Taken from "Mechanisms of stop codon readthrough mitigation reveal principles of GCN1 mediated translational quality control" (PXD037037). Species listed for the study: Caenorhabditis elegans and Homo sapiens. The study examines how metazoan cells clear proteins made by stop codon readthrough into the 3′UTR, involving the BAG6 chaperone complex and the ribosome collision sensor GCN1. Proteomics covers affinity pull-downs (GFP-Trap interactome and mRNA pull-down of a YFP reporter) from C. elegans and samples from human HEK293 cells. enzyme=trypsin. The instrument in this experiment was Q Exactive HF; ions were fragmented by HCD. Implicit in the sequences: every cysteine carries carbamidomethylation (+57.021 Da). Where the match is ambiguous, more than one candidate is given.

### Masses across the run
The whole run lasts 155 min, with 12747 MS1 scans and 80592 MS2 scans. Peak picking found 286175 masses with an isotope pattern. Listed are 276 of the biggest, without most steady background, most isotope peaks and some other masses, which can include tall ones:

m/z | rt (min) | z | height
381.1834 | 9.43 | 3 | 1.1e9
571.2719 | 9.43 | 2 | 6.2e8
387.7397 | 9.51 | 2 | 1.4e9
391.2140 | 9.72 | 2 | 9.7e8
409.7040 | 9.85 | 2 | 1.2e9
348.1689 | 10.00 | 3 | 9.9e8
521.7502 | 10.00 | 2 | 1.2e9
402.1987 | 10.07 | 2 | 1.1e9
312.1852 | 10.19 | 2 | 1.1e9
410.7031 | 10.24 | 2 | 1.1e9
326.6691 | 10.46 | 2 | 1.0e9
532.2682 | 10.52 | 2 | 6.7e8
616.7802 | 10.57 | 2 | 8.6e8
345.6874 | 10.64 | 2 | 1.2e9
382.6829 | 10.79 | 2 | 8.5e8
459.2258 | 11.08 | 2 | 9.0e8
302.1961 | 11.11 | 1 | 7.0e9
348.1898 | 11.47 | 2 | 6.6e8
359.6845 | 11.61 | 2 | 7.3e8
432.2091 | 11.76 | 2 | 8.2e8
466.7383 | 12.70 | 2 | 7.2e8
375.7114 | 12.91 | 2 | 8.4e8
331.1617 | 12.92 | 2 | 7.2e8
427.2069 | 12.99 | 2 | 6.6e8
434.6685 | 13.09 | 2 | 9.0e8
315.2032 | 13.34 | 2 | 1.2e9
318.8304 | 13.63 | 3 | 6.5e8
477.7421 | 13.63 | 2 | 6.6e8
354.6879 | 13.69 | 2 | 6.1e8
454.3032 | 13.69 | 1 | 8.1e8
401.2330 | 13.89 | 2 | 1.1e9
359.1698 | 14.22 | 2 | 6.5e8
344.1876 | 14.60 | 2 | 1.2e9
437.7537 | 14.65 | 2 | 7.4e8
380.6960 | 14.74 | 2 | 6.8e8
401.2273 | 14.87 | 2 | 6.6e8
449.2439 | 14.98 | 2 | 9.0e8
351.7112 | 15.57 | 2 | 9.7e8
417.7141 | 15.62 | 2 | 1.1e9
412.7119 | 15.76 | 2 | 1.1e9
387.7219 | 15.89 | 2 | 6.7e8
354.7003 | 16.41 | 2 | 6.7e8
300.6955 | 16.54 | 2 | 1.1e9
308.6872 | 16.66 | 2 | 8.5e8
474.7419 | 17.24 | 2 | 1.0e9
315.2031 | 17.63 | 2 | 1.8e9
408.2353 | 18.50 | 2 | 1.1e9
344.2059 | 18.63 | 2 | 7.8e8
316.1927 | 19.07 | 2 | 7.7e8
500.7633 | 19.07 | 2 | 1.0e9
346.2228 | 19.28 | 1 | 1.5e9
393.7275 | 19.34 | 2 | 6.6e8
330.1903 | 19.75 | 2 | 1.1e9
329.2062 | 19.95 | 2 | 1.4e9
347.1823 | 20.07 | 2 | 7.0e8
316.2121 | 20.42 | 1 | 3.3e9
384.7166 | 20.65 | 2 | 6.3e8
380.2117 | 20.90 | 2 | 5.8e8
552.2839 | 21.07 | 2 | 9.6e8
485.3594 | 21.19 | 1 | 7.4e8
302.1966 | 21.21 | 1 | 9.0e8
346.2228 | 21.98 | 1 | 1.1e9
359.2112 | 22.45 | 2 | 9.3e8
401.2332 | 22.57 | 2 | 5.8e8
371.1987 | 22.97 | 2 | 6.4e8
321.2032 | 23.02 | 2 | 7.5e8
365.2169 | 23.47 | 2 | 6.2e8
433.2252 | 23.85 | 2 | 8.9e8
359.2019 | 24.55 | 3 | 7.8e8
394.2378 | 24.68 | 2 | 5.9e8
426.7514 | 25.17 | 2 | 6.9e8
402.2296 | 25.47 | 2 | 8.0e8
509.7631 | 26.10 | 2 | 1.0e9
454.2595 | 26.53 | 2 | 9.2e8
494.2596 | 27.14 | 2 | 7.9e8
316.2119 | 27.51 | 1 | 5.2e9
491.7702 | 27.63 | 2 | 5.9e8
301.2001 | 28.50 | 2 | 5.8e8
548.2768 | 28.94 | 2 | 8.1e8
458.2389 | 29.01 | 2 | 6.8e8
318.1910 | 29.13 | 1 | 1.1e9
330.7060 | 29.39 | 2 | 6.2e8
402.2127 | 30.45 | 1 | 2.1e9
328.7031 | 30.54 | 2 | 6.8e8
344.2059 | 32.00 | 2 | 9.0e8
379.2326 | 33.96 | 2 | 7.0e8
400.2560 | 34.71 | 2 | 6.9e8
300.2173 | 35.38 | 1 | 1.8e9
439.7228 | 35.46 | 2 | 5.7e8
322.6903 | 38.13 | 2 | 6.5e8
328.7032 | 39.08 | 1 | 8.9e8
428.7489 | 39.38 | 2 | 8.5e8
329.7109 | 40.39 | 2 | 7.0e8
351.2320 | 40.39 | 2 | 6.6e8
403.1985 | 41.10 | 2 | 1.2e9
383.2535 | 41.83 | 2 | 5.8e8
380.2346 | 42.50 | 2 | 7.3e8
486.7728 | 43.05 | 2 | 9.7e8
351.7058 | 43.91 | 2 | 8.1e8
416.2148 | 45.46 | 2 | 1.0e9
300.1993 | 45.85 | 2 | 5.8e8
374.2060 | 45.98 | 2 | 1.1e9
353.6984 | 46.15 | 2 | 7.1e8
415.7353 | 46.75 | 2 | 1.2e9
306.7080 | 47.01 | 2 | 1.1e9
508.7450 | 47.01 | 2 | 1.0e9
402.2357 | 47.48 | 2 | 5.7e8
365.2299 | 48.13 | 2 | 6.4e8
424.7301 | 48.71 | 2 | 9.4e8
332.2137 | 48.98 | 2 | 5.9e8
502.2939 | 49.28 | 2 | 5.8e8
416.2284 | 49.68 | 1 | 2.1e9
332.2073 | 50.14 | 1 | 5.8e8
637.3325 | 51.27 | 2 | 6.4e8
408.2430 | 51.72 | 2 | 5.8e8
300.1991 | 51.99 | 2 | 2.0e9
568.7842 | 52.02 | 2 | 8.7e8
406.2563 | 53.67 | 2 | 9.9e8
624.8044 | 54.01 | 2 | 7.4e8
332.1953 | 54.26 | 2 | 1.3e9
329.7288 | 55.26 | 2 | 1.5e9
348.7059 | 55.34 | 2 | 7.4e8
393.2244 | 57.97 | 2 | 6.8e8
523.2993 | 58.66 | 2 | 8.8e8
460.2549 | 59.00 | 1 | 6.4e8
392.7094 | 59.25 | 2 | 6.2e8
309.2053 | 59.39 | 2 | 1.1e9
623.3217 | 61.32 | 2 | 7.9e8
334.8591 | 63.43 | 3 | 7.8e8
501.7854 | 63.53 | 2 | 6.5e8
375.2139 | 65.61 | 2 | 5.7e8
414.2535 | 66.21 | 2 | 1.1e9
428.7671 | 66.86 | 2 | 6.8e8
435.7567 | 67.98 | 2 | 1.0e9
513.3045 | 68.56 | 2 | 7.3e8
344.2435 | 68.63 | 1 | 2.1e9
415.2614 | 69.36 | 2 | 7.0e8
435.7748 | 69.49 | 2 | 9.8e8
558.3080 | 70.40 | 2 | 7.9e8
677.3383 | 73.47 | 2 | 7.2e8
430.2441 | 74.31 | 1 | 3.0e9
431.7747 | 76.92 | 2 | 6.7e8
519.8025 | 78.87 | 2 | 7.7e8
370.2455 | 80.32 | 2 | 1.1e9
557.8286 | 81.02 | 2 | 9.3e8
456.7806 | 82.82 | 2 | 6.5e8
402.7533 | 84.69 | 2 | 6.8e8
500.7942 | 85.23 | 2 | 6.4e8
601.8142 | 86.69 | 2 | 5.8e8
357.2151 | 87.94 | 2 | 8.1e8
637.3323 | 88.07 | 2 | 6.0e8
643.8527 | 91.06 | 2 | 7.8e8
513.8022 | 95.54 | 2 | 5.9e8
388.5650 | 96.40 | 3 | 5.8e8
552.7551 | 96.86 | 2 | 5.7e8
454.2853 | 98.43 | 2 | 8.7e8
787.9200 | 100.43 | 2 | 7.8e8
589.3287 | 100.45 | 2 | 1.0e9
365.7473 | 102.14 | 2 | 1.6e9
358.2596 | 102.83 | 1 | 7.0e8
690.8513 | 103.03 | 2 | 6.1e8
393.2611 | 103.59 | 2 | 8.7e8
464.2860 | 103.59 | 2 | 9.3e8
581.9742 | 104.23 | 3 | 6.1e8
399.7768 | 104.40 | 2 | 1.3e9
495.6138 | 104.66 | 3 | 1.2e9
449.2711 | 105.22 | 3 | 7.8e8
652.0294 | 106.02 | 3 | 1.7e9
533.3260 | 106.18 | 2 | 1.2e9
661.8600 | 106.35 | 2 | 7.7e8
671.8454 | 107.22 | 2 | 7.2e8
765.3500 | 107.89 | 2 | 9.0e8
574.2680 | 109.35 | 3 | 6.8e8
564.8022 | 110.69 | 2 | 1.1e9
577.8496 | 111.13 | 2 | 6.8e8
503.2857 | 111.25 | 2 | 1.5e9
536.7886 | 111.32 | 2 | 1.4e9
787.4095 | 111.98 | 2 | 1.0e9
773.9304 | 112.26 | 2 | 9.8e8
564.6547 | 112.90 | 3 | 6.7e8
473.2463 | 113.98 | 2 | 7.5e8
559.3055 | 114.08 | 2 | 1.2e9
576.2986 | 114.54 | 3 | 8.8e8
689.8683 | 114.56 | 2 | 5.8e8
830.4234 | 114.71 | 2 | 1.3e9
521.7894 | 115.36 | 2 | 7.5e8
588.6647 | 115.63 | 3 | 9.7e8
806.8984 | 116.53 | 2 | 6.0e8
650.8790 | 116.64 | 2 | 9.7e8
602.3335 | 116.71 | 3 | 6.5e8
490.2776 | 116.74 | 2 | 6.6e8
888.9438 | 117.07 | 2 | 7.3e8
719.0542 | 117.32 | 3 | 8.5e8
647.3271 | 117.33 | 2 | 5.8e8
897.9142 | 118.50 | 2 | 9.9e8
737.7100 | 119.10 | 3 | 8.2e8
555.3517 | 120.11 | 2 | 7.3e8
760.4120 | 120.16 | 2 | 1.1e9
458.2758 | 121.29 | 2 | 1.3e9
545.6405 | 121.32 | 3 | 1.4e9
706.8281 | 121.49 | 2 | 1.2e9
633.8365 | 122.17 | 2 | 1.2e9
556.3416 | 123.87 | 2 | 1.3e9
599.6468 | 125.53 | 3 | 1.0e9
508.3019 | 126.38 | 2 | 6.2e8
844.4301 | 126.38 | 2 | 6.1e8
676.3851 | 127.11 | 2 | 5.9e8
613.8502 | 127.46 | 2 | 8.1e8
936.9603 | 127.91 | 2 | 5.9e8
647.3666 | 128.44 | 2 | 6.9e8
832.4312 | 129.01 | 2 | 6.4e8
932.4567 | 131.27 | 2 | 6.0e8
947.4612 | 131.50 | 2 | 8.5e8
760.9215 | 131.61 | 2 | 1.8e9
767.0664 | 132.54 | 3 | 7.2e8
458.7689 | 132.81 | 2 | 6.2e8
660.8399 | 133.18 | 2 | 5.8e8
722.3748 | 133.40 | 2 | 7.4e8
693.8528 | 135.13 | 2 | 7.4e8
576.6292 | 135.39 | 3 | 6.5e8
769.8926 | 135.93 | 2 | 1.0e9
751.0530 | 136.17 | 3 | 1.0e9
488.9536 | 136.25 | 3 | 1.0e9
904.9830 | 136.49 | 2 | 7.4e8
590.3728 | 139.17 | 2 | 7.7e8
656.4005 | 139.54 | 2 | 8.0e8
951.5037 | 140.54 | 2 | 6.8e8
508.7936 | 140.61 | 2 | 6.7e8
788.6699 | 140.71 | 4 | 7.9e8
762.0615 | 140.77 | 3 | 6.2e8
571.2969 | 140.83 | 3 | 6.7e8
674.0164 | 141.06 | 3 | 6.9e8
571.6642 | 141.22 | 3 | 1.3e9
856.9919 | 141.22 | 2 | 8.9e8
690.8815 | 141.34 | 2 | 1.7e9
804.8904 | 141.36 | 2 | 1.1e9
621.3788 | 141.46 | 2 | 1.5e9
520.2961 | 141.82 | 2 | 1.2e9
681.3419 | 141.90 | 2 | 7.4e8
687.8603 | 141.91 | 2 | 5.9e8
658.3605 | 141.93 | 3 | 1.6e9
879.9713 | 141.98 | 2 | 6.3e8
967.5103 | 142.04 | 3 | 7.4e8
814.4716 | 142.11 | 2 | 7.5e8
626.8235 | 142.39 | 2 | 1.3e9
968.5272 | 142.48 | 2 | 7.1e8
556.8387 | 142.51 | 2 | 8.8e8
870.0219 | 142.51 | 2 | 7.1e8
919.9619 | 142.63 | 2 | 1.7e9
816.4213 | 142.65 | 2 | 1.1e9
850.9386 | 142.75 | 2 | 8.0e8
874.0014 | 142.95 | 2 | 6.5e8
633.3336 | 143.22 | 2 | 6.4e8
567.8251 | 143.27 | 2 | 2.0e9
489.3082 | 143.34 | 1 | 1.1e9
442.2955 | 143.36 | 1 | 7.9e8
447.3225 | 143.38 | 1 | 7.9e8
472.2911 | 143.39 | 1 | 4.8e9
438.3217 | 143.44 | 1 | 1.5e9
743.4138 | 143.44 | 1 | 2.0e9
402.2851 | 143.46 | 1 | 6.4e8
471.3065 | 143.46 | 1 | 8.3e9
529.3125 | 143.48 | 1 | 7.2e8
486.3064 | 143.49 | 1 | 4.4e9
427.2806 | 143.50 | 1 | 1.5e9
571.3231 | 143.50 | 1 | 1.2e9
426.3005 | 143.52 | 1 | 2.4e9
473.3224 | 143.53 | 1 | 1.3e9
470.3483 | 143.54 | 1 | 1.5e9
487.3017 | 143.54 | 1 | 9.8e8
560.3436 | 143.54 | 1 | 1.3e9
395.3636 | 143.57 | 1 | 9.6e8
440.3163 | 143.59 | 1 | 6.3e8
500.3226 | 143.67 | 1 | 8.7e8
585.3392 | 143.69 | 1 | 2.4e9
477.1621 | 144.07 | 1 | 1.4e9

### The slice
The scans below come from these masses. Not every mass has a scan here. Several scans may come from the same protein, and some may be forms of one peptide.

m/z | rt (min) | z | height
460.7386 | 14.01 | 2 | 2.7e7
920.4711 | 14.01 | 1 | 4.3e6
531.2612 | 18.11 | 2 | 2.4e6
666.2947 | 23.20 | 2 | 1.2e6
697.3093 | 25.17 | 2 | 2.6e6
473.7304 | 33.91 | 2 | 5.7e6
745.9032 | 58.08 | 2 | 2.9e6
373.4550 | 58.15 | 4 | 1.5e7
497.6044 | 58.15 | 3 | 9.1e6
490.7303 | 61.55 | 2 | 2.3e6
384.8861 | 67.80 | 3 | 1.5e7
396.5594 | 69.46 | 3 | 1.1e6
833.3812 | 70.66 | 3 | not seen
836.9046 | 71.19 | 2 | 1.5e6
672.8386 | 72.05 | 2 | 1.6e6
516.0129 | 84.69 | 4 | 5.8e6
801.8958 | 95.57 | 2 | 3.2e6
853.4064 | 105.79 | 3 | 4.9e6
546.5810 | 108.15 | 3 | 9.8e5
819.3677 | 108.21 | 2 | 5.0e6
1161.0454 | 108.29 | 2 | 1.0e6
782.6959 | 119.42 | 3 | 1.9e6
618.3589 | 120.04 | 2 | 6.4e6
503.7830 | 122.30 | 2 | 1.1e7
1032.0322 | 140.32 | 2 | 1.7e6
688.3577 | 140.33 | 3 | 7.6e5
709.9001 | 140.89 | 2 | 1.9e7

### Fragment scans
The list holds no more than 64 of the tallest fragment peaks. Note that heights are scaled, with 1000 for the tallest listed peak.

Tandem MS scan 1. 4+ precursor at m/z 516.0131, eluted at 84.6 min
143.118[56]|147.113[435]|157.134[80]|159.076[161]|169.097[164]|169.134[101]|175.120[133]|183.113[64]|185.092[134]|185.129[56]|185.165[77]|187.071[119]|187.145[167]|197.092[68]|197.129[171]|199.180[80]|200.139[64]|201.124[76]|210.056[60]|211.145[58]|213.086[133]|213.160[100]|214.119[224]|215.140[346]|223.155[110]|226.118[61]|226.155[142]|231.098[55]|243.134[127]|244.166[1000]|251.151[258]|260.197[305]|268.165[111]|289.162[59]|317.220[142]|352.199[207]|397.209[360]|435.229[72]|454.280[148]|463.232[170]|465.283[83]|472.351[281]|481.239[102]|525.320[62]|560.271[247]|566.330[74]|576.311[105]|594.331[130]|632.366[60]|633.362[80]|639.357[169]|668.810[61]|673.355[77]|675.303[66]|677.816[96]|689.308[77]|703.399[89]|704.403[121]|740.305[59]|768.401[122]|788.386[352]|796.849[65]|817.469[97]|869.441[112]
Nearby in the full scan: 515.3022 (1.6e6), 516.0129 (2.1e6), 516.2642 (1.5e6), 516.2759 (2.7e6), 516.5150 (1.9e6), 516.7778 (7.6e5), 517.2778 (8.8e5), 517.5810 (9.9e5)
Match: IETIHLPDN[+0.9840]GTTENAHGLK
Posterior probability: 0.90
Protein: Phosphatidylinositol transfer protein N-terminal domain-containing protein (CELE_Y54F10AR.1, Q965T2)
Explained peaks: y1 (147.113); a2 (215.140); b2 (243.134); y2 (260.197); y3 (317.220); internal-TIH (352.199); y8 2+ (435.229); y4 (454.280); internal-HLPD (463.232); internal-TIHL (465.283); internal-ETIH (481.239); y5 (525.320); a5 (566.330); b5-H2O (576.311); b5 (594.331); y6 (639.357); y13-H2O 2+ (668.810); y13 2+ (677.816); y7 (768.401); y8 (869.441)

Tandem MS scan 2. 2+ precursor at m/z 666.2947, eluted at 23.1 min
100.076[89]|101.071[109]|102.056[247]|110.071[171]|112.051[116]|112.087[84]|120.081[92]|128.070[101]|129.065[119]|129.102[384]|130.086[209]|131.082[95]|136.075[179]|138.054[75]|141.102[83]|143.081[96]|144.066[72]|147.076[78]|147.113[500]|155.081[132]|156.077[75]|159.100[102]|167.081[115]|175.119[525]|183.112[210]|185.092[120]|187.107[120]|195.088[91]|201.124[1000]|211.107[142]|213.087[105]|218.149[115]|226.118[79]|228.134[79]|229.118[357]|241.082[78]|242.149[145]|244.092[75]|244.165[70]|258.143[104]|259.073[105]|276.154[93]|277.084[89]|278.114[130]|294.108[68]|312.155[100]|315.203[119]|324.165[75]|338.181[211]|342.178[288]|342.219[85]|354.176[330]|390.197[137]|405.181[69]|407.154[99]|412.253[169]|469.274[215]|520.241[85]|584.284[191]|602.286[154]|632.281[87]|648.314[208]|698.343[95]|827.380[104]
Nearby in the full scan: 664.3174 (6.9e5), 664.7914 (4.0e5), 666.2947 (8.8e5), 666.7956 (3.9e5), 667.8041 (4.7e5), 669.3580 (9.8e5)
Match: EVEM[+15.9949]ENDGPPAK
Posterior probability: 0.99
Protein: Serine/threonine-protein kinase PRP4 homolog (prpf-4, Q19727)
Explained peaks: a1 (102.056); y1-H2O (129.102); y1-NH3 (130.086); y1 (147.113); a2 (201.124); b2-H2O (211.107); y2 (218.149); b2 (229.118); y3 (315.203); y4 (412.253); y5 (469.274); y7 (698.343); y8 (827.380)

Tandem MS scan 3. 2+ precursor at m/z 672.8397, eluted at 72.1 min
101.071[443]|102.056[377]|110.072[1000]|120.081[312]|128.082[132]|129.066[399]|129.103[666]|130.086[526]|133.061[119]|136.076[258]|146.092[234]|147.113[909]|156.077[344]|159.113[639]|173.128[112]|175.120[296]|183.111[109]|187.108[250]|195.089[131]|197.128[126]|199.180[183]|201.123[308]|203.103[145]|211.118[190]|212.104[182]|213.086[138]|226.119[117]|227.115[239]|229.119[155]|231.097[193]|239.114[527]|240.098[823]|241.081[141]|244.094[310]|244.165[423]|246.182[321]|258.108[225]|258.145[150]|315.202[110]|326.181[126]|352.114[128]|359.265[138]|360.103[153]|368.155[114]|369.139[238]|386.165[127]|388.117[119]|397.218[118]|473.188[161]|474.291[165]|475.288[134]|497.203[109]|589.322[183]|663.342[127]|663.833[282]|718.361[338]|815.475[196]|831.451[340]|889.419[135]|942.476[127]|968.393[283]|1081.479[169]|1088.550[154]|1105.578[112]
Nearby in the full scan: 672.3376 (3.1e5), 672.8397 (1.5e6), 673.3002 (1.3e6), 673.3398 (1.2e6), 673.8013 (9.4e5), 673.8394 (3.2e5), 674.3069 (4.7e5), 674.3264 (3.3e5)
Match: QQEQLEDDLVK
Posterior probability: 0.99
Protein: Protein let-418 (let-418, G5EBZ4)
Explained peaks: a1 (101.071); imm E (102.056); y1-H2O (129.103); y1-NH3 (130.086); y1 (147.113); b2-H2O (239.114); b2-NH3 (240.098); y2 (246.182); y3 (359.265); internal-EDD (360.103); b3-H2O (368.155); b3-NH3 (369.139); b3 (386.165); internal-LEDD (473.188); y4 (474.291); b4-NH3 (497.203); y5 (589.322); precursor-H2O 2+ (663.833); y6 (718.361); y7 (831.451); y8-NH3 (942.476); b8-H2O (968.393); b9-H2O (1081.479); y9 (1088.550)

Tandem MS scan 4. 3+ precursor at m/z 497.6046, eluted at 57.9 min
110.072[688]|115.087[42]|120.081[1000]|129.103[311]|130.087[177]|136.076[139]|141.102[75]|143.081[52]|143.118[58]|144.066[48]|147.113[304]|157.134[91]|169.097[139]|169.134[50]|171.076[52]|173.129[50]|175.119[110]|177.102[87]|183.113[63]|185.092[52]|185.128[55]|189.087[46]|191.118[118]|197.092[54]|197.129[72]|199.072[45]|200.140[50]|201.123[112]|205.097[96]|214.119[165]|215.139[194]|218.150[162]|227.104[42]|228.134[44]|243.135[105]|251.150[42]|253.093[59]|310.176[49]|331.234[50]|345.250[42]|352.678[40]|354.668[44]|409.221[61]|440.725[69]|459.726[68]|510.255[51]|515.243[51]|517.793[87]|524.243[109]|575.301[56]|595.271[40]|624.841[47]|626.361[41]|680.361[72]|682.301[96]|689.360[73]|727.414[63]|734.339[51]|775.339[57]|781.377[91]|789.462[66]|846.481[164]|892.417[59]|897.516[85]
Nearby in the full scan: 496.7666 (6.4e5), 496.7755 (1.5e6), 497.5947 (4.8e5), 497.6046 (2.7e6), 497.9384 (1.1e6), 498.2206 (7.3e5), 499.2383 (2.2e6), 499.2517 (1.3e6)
Match: IEVDHGLTSAHIAK
Posterior probability: 0.99
Protein: Ribosomal L1 domain-containing protein (CELE_F53F4.11, Q20720)
Explained peaks: imm H (110.072); y1-H2O (129.103); y1-NH3 (130.087); y1 (147.113); y2-H2O (200.140); y2-NH3 (201.123); a2 (215.139); y2 (218.150); b2 (243.135); y3 (331.234); internal-HGLT (409.221); y10 2+ (517.793); y11 2+ (575.301); y12 2+ (624.841); y6 (626.361); y13-H2O 2+ (680.361); y13 2+ (689.360); y7 (727.414); y9 (897.516)

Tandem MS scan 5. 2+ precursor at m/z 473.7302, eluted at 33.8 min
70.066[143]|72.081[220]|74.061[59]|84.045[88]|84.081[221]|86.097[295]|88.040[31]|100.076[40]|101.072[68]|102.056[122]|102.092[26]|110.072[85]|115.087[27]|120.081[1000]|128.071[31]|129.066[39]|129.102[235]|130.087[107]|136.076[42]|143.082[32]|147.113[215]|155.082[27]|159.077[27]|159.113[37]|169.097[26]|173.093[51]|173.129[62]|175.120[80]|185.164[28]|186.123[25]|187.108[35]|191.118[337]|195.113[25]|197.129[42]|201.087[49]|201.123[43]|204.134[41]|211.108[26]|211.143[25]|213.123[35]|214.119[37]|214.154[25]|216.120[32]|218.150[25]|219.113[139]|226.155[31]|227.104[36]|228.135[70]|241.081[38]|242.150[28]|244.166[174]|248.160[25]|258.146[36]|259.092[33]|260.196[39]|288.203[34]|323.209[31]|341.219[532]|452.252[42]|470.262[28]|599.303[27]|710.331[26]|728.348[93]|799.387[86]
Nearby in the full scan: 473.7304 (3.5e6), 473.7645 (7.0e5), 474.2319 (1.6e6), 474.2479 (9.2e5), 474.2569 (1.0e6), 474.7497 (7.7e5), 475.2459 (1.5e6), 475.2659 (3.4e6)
Match: FAEEEPPK
Posterior probability: 0.99
Protein: RNA helicase (C24H12.4, O17157)
Explained peaks: imm P (70.066); imm E-H2O (84.045); imm K-NH3 (84.081); imm E (102.056); imm F (120.081); y1-H2O (129.102); y1-NH3 (130.087); y1 (147.113); internal-AE-CO (173.093); a2 (191.118); internal-PP (195.113); internal-AE (201.087); b2 (219.113); y2-H2O (226.155); internal-EP (227.104); internal-EE-H2O (241.081); y2 (244.166); internal-EE (259.092); y3-H2O (323.209); y3 (341.219); y4-H2O (452.252); y4 (470.262); y5 (599.303); y6-H2O (710.331); y6 (728.348); y7 (799.387)

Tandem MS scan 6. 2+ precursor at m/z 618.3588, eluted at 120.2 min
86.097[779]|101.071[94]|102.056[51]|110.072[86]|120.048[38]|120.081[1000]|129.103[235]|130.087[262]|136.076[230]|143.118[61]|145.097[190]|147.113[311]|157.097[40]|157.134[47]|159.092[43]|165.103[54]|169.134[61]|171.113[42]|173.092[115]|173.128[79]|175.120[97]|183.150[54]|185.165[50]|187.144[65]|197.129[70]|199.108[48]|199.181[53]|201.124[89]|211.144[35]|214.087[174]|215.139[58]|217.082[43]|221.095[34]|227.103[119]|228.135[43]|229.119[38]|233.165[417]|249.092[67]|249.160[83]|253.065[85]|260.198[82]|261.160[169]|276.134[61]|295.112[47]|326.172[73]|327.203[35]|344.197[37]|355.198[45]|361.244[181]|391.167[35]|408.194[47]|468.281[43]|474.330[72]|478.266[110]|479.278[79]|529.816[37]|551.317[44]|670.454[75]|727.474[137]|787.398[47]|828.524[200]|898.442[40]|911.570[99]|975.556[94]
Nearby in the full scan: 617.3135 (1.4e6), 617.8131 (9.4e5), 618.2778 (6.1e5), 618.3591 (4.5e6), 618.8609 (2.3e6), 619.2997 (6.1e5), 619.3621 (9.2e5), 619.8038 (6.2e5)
Match: LFM[+15.9949]TGPVITIK
Posterior probability: 0.99
Protein: RNA helicase (C24H12.4, O17157)
Explained peaks: imm L/I (86.097); imm F (120.081); y1-H2O (129.103); y1-NH3 (130.087); y1 (147.113); internal-PV-CO (169.134); internal-IT-CO (187.144); internal-PV (197.129); internal-IT (215.139); internal-M[+15.9949]T-CO (221.095); a2 (233.165); internal-M[+15.9949]T (249.092); y2 (260.198); b2 (261.160); internal-FM[+15.9949] (295.112); b3-CH4SO (344.197); internal-TGPV (355.198); y3 (361.244); b3 (408.194); y4 (474.330); y9-H2O 2+ (479.278); y6 (670.454); y7 (727.474); y8 (828.524); y9 (975.556)

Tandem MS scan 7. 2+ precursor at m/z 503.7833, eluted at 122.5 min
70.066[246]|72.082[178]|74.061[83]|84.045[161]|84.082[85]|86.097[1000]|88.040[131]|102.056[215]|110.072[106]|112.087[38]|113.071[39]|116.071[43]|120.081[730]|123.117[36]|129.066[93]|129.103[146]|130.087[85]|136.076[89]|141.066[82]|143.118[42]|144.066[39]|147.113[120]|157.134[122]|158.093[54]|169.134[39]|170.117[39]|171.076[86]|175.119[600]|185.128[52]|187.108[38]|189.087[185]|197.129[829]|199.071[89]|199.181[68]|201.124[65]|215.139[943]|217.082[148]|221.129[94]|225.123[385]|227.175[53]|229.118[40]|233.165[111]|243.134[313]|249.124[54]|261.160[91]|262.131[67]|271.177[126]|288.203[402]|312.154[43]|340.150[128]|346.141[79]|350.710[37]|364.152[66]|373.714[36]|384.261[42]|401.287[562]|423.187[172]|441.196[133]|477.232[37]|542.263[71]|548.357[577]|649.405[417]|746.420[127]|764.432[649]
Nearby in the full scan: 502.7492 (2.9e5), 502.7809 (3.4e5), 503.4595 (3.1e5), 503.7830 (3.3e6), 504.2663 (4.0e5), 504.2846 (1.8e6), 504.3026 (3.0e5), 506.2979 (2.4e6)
Match: ELDTFLLR
Posterior probability: 0.99
Protein: RNA helicase (C24H12.4, O17157)
Explained peaks: imm T (74.061); imm E-H2O (84.045); imm L/I (86.097); imm D (88.040); a1 (102.056); imm R-NH3 (112.087); imm F (120.081); y1-NH3 (158.093); y1 (175.119); internal-DT-CO (189.087); internal-DT-H2O (199.071); internal-LL-CO (199.181); internal-LD-CO (201.124); a2 (215.139); internal-DT (217.082); internal-TF-CO (221.129); b2-H2O (225.123); internal-LL (227.175); internal-LD (229.118); internal-FL-CO (233.165); b2 (243.134); internal-TF (249.124); internal-FL (261.160); y2-NH3 (271.177); y2 (288.203); b3-H2O (340.150); internal-DTF-H2O (346.141); internal-DTF (364.152); y6-H2O 2+ (373.714); y3-NH3 (384.261); y3 (401.287); b4-H2O (441.196); internal-LDTF (477.232); y4 (548.357); y5 (649.405); y6-H2O (746.420); y6 (764.432)

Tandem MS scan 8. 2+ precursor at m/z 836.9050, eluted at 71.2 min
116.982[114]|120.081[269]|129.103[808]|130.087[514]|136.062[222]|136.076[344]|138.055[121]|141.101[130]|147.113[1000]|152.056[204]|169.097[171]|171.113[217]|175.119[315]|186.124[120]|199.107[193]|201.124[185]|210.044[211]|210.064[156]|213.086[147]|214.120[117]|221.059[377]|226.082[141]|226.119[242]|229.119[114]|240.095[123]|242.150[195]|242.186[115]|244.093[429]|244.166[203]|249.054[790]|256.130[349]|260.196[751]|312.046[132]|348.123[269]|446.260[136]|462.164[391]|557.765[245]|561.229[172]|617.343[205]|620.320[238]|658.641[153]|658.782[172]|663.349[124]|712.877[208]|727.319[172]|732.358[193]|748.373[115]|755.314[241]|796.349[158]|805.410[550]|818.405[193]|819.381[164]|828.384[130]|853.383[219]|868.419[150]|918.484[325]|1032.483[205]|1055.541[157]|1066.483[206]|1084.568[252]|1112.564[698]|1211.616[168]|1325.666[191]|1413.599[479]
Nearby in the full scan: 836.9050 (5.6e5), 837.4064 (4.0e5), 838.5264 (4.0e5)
Match: unassigned

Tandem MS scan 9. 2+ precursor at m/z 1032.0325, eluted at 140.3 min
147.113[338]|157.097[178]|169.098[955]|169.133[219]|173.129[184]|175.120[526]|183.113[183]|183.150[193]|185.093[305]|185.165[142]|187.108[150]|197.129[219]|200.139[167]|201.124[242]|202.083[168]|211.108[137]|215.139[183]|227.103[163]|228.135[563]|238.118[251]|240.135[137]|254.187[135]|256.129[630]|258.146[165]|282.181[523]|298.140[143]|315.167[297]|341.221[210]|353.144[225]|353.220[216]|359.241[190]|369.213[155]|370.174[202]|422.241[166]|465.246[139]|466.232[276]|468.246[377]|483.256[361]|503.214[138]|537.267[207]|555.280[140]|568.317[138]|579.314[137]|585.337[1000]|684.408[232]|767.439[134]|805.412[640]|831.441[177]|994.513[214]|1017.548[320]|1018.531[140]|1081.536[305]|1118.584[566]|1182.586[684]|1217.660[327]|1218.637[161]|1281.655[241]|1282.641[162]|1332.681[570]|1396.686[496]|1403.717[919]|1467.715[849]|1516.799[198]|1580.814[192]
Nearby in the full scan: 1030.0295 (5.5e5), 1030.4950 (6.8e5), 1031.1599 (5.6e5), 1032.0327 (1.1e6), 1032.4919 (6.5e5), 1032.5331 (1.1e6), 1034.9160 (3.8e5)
Match: INSPAIADVTSYM[+15.9949]VPEALR
Posterior probability: 0.99
Protein: RNA helicase (C24H12.4, O17157)
Explained peaks: y1 (175.120); a2 (200.139); b2-NH3 (211.108); b2 (228.135); internal-SPA-H2O (238.118); internal-SPA (256.129); internal-PAI (282.181); b3-NH3 (298.140); b3 (315.167); internal-PAIA (353.220); y3 (359.241); internal-SPAI (369.213); internal-NSPA (370.174); b5-H2O (465.246); b5-NH3 (466.232); internal-PAIAD (468.246); b5 (483.256); y5-NH3 (568.317); b6-NH3 (579.314); y5 (585.337); y6 (684.408); y7-CH4SO (767.439); y7 (831.441); y8 (994.513); y9 (1081.536); y10-CH4SO (1118.584); y10 (1182.586); y11-CH4SO (1217.660); y11 (1281.655); y12-CH4SO (1332.681); y12 (1396.686); y13-CH4SO (1403.717); y13 (1467.715); y14-CH4SO (1516.799); y14 (1580.814)

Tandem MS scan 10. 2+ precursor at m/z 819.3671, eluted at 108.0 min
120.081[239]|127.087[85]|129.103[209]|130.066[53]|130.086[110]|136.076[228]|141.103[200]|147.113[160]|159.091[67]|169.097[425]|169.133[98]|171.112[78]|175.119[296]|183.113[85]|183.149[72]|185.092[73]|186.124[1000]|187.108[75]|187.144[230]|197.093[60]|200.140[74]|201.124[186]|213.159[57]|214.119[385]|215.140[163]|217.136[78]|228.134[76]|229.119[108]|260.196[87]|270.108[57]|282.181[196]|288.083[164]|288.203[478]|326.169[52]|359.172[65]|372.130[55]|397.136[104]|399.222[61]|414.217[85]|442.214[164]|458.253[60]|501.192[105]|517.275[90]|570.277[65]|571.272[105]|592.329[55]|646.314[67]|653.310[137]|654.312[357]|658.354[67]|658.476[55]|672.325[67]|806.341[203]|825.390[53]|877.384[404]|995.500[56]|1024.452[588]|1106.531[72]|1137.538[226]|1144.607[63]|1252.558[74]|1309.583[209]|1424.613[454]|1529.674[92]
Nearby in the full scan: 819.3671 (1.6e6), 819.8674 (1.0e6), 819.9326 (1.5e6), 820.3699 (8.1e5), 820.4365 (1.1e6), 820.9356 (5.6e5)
Match: NVDGDIFACENDLR
Posterior probability: 0.99
Protein: Large ribosomal subunit protein mL49 (mrpl-49, Q21939)
Explained peaks: imm F (120.081); y1 (175.119); a2 (186.124); b2-NH3 (197.093); internal-DI-CO (201.124); b2 (214.119); internal-DI (229.119); internal-DGD (288.083); y2 (288.203); b5 (501.192); y4 (517.275); y5 (646.314); y6 (806.341); y7 (877.384); y8 (1024.452); y9 (1137.538); y10 (1252.558); y11 (1309.583); y12 (1424.613)

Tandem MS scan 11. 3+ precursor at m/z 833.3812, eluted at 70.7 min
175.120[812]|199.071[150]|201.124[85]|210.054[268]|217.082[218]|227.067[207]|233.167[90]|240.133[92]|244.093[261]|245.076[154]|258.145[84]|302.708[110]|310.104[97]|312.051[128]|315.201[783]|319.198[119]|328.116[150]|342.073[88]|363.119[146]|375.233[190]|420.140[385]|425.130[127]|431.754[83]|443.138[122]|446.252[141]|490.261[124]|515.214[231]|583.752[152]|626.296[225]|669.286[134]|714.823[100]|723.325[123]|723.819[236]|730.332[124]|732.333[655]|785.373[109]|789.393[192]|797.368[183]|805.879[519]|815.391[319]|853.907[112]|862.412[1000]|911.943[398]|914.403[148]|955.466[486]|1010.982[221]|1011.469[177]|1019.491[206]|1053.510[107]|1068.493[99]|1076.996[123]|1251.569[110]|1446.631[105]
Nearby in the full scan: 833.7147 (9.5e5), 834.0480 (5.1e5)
Match: EDTDQSVLFPTVHDEHSDRDR
Posterior probability: 0.99
Protein: Ribosomal L1 domain-containing protein (CELE_F53F4.11, Q20720)
Explained peaks: y1 (175.120); internal-TV (201.124); a2 (217.082); b2-H2O (227.067); internal-DQ (244.093); b2 (245.076); b3-H2O (328.116); b4-H2O (443.138); y3 (446.252); y8 2+ (515.214); y9 2+ (583.752); y12-H2O 2+ (723.325); y12-NH3 2+ (723.819); y12 2+ (732.333); y6 (785.373); y13-NH3 2+ (797.368); y13 2+ (805.879); y14-NH3 2+ (853.907); y14 2+ (862.412); y15 2+ (911.943); y7 (914.403); y16 2+ (955.466); y17-NH3 2+ (1010.982); y17 2+ (1019.491); y18-NH3 2+ (1068.493); y18 2+ (1076.996); y12-NH3 (1446.631)

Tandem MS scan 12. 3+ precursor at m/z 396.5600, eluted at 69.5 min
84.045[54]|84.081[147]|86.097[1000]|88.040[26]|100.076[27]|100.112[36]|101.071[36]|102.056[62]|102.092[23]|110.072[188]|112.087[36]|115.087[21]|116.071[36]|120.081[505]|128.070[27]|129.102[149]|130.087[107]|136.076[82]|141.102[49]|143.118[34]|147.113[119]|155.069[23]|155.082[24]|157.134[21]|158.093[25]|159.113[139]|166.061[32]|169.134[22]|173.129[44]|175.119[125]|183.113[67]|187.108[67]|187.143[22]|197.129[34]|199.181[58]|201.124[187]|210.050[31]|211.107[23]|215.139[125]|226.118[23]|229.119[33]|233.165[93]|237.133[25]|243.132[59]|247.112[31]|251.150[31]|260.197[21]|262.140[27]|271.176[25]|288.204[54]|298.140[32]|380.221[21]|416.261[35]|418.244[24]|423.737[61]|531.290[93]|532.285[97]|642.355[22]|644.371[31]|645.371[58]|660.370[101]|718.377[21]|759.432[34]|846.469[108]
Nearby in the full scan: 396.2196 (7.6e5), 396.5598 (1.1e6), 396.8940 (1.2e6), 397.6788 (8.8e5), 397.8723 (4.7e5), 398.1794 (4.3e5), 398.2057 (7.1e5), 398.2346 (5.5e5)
Match: IEVSVELRDK
Posterior probability: 0.99
Protein: RNA helicase (C24H12.4, O17157)
Explained peaks: imm E-H2O (84.045); imm K-NH3 (84.081); imm L/I (86.097); imm D (88.040); imm E (102.056); imm R-NH3 (112.087); y1-H2O (129.102); y1-NH3 (130.087); y1 (147.113); a2 (215.139); b2 (243.132); y2 (262.140); y6 2+ (380.221); y3 (418.244); y7 2+ (423.737); y5-H2O (642.355); y5 (660.370); y6 (759.432); y7 (846.469)

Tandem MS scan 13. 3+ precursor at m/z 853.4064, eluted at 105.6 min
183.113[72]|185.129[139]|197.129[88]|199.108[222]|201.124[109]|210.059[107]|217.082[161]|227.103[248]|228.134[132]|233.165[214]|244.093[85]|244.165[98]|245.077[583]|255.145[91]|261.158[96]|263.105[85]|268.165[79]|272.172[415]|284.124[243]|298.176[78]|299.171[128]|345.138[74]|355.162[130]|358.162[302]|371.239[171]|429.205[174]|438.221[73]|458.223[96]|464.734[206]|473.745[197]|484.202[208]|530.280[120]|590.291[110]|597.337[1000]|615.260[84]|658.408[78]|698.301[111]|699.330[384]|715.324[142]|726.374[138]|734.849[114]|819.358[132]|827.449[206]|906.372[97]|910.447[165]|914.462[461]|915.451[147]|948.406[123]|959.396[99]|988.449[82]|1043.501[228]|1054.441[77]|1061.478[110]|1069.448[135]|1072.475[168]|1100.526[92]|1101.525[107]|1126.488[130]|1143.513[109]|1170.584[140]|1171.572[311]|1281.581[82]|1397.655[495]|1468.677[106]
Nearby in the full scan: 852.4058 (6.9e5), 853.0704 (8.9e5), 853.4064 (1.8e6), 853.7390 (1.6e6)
Match: HEVTAHVTALYQM[+15.9949]LENDEQGTR
Posterior probability: 0.90
Protein: Amiloride-sensitive sodium channel (del-6, Q8MPW0)
Explained peaks: b8 2+ (438.221); b9-H2O 2+ (464.734); b9 2+ (473.745); b10 2+ (530.280); y5 (590.291); y7 (819.358); y8 (948.406); y9 (1061.478)

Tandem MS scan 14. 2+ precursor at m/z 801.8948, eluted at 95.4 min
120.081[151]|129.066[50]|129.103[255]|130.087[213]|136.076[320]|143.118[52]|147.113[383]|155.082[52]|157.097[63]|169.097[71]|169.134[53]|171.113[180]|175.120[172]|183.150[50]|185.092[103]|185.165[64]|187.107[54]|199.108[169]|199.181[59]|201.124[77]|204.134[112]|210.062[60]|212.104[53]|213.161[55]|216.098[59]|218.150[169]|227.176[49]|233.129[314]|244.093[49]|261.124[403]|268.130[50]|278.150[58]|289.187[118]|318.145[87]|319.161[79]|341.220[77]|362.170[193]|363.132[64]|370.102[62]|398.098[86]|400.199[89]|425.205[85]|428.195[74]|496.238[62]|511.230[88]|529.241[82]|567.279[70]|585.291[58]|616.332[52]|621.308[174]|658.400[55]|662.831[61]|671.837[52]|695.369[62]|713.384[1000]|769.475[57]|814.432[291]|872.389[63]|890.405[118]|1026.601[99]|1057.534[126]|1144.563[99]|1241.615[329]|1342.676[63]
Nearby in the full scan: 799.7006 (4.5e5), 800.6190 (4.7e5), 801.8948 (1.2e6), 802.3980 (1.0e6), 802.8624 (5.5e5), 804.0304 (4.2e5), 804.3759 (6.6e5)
Match: YPTPSGWTPPTEAAK
Posterior probability: 0.99
Protein: Large ribosomal subunit protein mL49 (mrpl-49, Q21939)
Explained peaks: y1-H2O (129.103); y1-NH3 (130.087); imm Y (136.076); y1 (147.113); internal-PS-CO (157.097); internal-PT-CO (171.113); internal-PS (185.092); internal-PT (199.108); y2-NH3 (201.124); y2 (218.150); a2 (233.129); b2 (261.124); y3 (289.187); b3 (362.170); internal-PPTE (425.205); internal-PSGW (428.195); internal-PPTEA (496.238); internal-PSGWT (529.241); internal-PPTEAA (567.279); y6 (616.332); y12 2+ (621.308); y13-H2O 2+ (662.831); y13 2+ (671.837); y7-H2O (695.369); y7 (713.384); y8 (814.432); b8-H2O (872.389); b8 (890.405); y10 (1057.534); y11 (1144.563); y12 (1241.615); y13 (1342.676)

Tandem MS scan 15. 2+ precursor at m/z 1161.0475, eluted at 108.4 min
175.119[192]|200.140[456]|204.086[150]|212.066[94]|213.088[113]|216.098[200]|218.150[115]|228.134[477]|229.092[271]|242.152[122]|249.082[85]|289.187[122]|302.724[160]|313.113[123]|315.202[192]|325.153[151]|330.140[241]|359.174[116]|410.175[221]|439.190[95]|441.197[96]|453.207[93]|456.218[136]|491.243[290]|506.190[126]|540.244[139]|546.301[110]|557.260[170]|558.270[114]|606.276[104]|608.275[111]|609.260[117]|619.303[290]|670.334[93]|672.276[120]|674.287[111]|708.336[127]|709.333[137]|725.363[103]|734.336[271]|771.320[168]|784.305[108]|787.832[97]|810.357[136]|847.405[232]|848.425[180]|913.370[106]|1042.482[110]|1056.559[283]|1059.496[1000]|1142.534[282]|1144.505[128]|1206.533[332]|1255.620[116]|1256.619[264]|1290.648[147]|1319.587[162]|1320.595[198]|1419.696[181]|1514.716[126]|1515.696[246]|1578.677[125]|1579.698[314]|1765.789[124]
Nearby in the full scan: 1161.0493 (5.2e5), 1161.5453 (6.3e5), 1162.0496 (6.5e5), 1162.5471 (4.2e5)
Match: NINNTSVCVIM[+15.9949]PDLDQSDAAK
Posterior probability: 0.99
Protein: Ribosomal L1 domain-containing protein (CELE_F53F4.11, Q20720)
Explained peaks: a2 (200.140); y2 (218.150); b2 (228.134); y3 (289.187); b3-NH3 (325.153); internal-NNT (330.140); internal-VCV (359.174); b4-NH3 (439.190); internal-PDLD (441.197); b4 (456.218); y5 (491.243); b5-NH3 (540.244); b5 (557.260); y6 (619.303); b7-H2O (725.363); y7 (734.336); y8 (847.405); y10-NH3 (1042.482); y10 (1059.496); y11-CH4SO (1142.534); y11 (1206.533); y12-CH4SO (1255.620); y14-CH4SO (1514.716)

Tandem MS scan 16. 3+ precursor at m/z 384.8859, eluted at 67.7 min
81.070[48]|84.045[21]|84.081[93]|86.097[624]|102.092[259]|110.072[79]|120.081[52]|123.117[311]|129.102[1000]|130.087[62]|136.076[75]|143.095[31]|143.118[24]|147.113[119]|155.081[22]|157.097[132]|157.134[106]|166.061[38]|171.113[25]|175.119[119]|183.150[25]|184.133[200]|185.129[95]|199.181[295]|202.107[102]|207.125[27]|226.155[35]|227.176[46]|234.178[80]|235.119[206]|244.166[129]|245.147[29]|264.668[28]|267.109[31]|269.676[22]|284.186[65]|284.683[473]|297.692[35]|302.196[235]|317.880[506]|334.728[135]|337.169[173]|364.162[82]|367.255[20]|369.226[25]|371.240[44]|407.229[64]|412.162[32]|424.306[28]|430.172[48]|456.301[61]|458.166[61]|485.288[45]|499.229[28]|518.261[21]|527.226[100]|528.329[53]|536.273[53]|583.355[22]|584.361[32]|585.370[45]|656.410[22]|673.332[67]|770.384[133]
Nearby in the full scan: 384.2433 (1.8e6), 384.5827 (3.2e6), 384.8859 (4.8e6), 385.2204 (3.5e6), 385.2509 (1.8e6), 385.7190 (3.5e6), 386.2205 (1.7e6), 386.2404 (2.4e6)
Match: GVLLPHEYPK
Posterior probability: 0.99
Protein: Probable phytanoyl-CoA dioxygenase (ZK550.6, O62515)
Explained peaks: imm E-H2O (84.045); imm K-NH3 (84.081); imm L/I (86.097); imm H (110.072); a2 (129.102); y1-NH3 (130.087); imm Y (136.076); y1 (147.113); b2 (157.097); y2-H2O (226.155); y2 (244.166); y5 2+ (337.169); internal-PHE (364.162); y3 (407.229); internal-HEY-H2O (412.162); internal-HEY (430.172); y4-H2O (518.261); internal-PHEY (527.226); y4 (536.273); y5 (673.332); y6 (770.384)

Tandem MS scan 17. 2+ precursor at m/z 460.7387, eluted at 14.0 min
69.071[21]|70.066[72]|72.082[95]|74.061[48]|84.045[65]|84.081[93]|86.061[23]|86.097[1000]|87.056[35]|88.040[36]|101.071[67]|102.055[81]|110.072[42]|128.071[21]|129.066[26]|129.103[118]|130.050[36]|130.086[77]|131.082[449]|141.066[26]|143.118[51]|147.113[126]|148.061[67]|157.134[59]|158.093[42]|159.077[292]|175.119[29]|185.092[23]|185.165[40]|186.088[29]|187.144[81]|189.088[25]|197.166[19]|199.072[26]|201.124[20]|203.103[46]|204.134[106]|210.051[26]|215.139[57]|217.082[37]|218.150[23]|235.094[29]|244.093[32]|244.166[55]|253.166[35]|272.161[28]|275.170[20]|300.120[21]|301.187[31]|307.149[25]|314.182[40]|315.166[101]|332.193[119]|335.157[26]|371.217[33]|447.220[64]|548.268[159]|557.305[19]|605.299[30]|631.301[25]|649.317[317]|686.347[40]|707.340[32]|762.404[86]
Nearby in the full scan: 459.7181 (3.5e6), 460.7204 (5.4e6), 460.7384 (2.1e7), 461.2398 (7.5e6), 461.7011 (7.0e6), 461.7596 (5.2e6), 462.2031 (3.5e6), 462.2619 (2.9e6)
Match: SAITTDQGK
Posterior probability: 0.99
Protein: Ribosomal L1 domain-containing protein (CELE_F53F4.11, Q20720)
Explained peaks: imm T (74.061); imm Q-NH3 (84.045); imm K-NH3 (84.081); imm L/I (86.097); imm D (88.040); imm Q (101.071); y1-H2O (129.103); y1-NH3 (130.086); a2 (131.082); b2-H2O (141.066); y1 (147.113); internal-QG-CO (158.093); b2 (159.077); internal-TT-H2O (185.092); internal-QG (186.088); internal-IT-CO (187.144); internal-TD-CO (189.088); internal-TD-H2O (199.072); internal-TT (203.103); y2 (204.134); internal-IT (215.139); internal-TD (217.082); internal-DQ (244.093); a3 (244.166); b3 (272.161); y3-H2O (314.182); y3-NH3 (315.166); y3 (332.193); y4 (447.220); y5 (548.268); y6-H2O (631.301); y6 (649.317); y7 (762.404)

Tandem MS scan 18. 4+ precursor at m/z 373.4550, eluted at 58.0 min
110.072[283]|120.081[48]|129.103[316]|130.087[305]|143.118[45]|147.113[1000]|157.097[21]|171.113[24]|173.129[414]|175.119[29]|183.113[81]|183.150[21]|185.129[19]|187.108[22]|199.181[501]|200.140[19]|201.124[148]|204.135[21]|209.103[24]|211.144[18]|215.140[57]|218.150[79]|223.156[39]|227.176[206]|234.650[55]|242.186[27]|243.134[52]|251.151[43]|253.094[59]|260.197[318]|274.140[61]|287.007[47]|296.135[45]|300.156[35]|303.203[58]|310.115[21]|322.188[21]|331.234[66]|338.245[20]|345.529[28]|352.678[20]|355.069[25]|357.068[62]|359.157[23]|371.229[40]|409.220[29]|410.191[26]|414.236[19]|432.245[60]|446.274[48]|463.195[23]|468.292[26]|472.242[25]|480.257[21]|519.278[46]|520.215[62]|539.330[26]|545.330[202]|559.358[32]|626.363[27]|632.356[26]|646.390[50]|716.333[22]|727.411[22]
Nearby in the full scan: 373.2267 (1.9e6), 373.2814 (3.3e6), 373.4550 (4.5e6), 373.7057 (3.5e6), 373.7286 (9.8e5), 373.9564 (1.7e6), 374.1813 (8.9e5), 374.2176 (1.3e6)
Same neutral mass as scan 4, in a different charge state and at about the same time. The peaks in common include scan 4's b2, y1, y2, y3, y6 and y7.
Match: IEVDHGLTSAHIAK
Posterior probability: 0.99
Protein: Ribosomal L1 domain-containing protein (CELE_F53F4.11, Q20720)
Explained peaks: imm H (110.072); y1-H2O (129.103); y1-NH3 (130.087); y1 (147.113); y2-H2O (200.140); y2-NH3 (201.124); a2 (215.140); y2 (218.150); y4 2+ (234.650); b2 (243.134); internal-SAH (296.135); internal-DHG (310.115); internal-AHI (322.188); y3 (331.234); y10 3+ (345.529); internal-HGLT (409.220); y4 (468.292); y5 (539.330); y6 (626.363); y7 (727.411)

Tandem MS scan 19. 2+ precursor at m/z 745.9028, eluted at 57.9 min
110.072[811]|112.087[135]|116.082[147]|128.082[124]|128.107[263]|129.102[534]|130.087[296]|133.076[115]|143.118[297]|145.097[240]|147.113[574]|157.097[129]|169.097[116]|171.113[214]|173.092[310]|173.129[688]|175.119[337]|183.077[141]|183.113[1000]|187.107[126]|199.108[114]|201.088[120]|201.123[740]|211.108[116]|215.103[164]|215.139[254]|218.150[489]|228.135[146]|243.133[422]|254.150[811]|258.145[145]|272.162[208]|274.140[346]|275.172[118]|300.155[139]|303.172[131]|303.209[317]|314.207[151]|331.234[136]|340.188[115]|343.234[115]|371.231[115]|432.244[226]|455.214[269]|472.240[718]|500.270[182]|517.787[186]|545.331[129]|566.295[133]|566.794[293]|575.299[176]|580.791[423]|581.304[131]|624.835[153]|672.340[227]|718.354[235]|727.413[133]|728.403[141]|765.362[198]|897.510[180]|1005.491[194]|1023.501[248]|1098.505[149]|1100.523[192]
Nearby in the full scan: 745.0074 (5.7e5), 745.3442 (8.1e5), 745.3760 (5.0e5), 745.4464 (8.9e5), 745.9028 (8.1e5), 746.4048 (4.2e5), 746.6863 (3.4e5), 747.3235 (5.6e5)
The same neutral mass as scan 18, at another charge and at about the same time. The peaks in common include that scan's b2, y1, y2, y3 and y7.
Match: IEVDHGLTSAHIAK
Posterior probability: 0.99
Protein: Ribosomal L1 domain-containing protein (CELE_F53F4.11, Q20720)
Explained peaks: imm H (110.072); y1-H2O (129.102); y1-NH3 (130.087); y1 (147.113); y2-NH3 (201.123); a2 (215.139); y2 (218.150); b2 (243.133); internal-GLT-H2O (254.150); internal-GLT (272.162); a3 (314.207); y3 (331.234); y10 2+ (517.787); y11-H2O 2+ (566.295); y11-NH3 2+ (566.794); y11 2+ (575.299); b11 2+ (580.791); y12 2+ (624.835); y7 (727.413); y9 (897.510); b10-H2O (1005.491); b10 (1023.501)

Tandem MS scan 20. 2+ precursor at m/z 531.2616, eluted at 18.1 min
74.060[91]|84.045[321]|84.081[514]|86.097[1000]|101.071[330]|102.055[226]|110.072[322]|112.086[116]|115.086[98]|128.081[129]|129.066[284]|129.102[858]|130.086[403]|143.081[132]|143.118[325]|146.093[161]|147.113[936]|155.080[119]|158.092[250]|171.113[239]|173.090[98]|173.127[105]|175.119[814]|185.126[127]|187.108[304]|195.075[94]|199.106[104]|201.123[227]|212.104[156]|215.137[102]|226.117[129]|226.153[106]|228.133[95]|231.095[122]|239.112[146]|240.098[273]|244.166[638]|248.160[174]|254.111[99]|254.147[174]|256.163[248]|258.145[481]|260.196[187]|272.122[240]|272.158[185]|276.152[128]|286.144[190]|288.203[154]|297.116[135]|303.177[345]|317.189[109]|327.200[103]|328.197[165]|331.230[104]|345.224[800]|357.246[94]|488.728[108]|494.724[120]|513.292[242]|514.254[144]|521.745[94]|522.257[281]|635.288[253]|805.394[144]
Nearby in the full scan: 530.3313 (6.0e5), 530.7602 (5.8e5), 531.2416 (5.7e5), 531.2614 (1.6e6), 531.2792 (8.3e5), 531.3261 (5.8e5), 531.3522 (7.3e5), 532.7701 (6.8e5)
Match: QQGITEEEK
Posterior probability: 0.80
Competing matches: other (prob. 0.20)
Explained peaks: imm T (74.060); imm E-H2O (84.045); imm K-NH3 (84.081); imm L/I (86.097); a1 (101.071); imm E (102.055); y1-H2O (129.102); y1-NH3 (130.086); y1 (147.113); b2-H2O (239.112); b2-NH3 (240.098); y2-H2O (258.145); internal-GIT (272.158); y2 (276.152); b3-NH3 (297.116); precursor-H2O 2+ (522.257); y5 (635.288); y7 (805.394)

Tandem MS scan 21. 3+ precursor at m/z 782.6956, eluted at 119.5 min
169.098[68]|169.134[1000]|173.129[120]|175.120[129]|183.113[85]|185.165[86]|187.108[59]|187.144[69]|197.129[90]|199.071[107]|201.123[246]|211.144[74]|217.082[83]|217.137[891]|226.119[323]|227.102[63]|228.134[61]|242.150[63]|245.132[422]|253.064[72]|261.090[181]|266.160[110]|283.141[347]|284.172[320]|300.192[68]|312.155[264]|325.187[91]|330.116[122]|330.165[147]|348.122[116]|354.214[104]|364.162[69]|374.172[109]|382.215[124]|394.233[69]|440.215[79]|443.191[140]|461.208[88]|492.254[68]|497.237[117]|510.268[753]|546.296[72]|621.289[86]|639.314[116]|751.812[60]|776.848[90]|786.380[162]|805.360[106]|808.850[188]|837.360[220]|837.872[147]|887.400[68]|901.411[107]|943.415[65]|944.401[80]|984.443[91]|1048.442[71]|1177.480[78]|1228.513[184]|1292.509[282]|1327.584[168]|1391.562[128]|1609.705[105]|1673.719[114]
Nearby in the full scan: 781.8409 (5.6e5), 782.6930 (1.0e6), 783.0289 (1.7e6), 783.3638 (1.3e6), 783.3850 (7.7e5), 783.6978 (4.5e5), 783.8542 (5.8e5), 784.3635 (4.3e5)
Match: LMESLVGPQVDEM[+15.9949]DFEPEHK
Posterior probability: 0.99
Protein: RNA helicase (C24H12.4, O17157)
Explained peaks: internal-SL-CO (173.129); internal-SL-H2O (183.113); internal-ES-H2O (199.071); internal-SL (201.123); internal-ES (217.082); a2 (217.137); internal-PQ (226.119); internal-EP (227.102); internal-QV (228.134); b2 (245.132); internal-ME (261.090); y2-H2O (266.160); internal-GPQ (283.141); y2 (284.172); internal-SLV (300.192); internal-ESL-H2O (312.155); internal-PQV (325.187); internal-ESL (330.165); internal-MES (348.122); internal-PEH (364.162); b3 (374.172); internal-PQVD (440.215); b4-H2O (443.191); b4 (461.208); y4-H2O (492.254); y4 (510.268); y5 (639.314); y12-NH3 2+ (751.812); y13-CH4SO 2+ (776.848); y6 (786.380); y14-CH4SO 2+ (805.360); y13 2+ (808.850); y14 2+ (837.360); y7 (901.411); y8-CH4SO (984.443); y8 (1048.442); y9 (1177.480); y10-CH4SO (1228.513); y10 (1292.509); y11-CH4SO (1327.584); y14 (1673.719)

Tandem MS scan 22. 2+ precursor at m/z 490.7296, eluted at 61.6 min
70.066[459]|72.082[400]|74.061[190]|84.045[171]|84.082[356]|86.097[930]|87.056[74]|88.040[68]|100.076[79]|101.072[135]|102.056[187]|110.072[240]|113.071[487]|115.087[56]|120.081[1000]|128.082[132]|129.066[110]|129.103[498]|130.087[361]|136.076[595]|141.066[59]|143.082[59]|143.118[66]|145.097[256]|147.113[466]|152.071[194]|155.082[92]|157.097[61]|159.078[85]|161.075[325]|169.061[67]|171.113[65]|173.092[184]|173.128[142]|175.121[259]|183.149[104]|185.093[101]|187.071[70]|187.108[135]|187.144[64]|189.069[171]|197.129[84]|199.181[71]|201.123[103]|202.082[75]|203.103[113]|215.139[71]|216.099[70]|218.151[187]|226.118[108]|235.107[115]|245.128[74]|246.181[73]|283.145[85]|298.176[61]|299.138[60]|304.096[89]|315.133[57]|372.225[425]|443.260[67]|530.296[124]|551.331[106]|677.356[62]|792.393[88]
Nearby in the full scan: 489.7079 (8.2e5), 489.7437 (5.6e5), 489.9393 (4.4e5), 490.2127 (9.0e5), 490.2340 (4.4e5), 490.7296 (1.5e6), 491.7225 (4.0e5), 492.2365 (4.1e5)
Match: GMDFSAPGAK
Posterior probability: 0.99
Protein: RNA helicase (C24H12.4, O17157)
Explained peaks: imm P (70.066); imm K-NH3 (84.082); imm D (88.040); imm F (120.081); y1-H2O (129.103); y1-NH3 (130.087); y1 (147.113); a2 (161.075); b2 (189.069); y2-NH3 (201.123); y2 (218.151); internal-APG (226.118); b3 (304.096); y4 (372.225); y5 (443.260); y6 (530.296); y7 (677.356); y8 (792.393)

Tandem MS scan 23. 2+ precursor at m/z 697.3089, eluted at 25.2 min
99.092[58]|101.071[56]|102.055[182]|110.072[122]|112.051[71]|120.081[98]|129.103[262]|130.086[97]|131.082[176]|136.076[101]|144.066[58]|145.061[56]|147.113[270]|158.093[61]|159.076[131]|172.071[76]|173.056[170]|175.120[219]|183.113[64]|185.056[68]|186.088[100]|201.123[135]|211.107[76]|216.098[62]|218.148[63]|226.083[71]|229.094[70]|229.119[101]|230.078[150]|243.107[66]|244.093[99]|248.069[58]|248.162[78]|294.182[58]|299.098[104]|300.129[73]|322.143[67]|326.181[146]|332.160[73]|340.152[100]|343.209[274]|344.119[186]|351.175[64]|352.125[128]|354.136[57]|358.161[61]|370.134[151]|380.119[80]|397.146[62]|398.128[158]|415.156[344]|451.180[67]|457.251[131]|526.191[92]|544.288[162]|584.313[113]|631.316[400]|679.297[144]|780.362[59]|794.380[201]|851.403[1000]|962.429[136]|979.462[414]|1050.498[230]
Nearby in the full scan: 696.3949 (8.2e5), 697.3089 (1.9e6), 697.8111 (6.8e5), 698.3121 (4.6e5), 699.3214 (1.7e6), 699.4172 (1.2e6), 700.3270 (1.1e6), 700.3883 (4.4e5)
Match: DGGNAQGYSSNPRA
Posterior probability: 0.99
Protein: Amiloride-sensitive sodium channel (del-6, Q8MPW0)
Explained peaks: imm Q (101.071); imm Y (136.076); a2 (145.061); internal-NA-CO (158.093); internal-GN (172.071); b2 (173.056); internal-NA (186.088); internal-GGN (229.094); b3 (230.078); internal-GNA (243.107); internal-GGNA (300.129); y3-NH3 (326.181); y3 (343.209); b4 (344.119); b5-H2O (397.146); b5-NH3 (398.128); b5 (415.156); y4 (457.251); b6-NH3 (526.191); y5 (544.288); y6 (631.316); y7 (794.380); y8 (851.403); y9-NH3 (962.429); y9 (979.462); y10 (1050.498)

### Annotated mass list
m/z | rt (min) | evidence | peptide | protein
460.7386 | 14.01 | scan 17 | SAITTDQGK | Ribosomal L1 domain-containing protein (Q20720)
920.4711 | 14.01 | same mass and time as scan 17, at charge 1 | SAITTDQGK | Ribosomal L1 domain-containing protein (Q20720)
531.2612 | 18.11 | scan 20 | QQGITEEEK (uncertain) | -
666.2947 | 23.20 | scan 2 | EVEM[+15.9949]ENDGPPAK | prpf-4
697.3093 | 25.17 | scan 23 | DGGNAQGYSSNPRA | del-6
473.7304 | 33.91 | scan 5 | FAEEEPPK | C24H12.4
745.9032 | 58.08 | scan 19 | IEVDHGLTSAHIAK | Ribosomal L1 domain-containing protein (Q20720)
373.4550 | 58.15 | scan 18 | IEVDHGLTSAHIAK | Ribosomal L1 domain-containing protein (Q20720)
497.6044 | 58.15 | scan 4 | IEVDHGLTSAHIAK | Ribosomal L1 domain-containing protein (Q20720)
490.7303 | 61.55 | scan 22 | GMDFSAPGAK | C24H12.4
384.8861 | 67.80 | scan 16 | GVLLPHEYPK | ZK550.6
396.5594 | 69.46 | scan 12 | IEVSVELRDK | C24H12.4
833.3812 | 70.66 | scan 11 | EDTDQSVLFPTVHDEHSDRDR | Ribosomal L1 domain-containing protein (Q20720)
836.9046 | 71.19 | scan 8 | unlabelled | -
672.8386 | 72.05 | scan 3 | QQEQLEDDLVK | let-418
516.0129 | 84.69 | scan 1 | IETIHLPDN[+0.9840]GTTENAHGLK | Phosphatidylinositol transfer protein N-terminal domain-containing protein (Q965T2)
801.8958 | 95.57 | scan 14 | YPTPSGWTPPTEAAK | mrpl-49
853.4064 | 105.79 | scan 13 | HEVTAHVTALYQM[+15.9949]LENDEQGTR | del-6
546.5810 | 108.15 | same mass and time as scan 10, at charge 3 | NVDGDIFACENDLR | mrpl-49
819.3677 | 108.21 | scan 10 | NVDGDIFACENDLR | mrpl-49
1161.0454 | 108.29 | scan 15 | NINNTSVCVIM[+15.9949]PDLDQSDAAK | Ribosomal L1 domain-containing protein (Q20720)
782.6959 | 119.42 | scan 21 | LMESLVGPQVDEM[+15.9949]DFEPEHK | C24H12.4
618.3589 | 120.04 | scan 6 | LFM[+15.9949]TGPVITIK | C24H12.4
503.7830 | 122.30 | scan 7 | ELDTFLLR | C24H12.4
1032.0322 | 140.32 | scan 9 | INSPAIADVTSYM[+15.9949]VPEALR | C24H12.4
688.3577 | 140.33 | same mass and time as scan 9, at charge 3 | INSPAIADVTSYM[+15.9949]VPEALR | C24H12.4
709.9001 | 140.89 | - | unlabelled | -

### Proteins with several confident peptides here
- Scans 4, 11, 15, 17, 18 and 19: 4 peptides of Ribosomal L1 domain-containing protein (CELE_F53F4.11, Q20720). These scans cover residues 212-220, 231-251, 267-280 and 467-487 of its 543 residues.
- Scans 5, 6, 7, 9, 12, 21 and 22: 7 peptides of RNA helicase (C24H12.4, O17157). These scans cover residues 16-23, 37-46, 70-89, 288-298, 512-519 and 575-603 of its 634 residues.
- Scans 10 and 14: 2 peptides of Large ribosomal subunit protein mL49 (mrpl-49, Q21939). These scans cover residues 77-91 and 133-146 of its 187 residues.
- Scans 13 and 23: 2 peptides of Amiloride-sensitive sodium channel (del-6, Q8MPW0). These scans cover residues 316-337 and 564-577 of its 577 residues.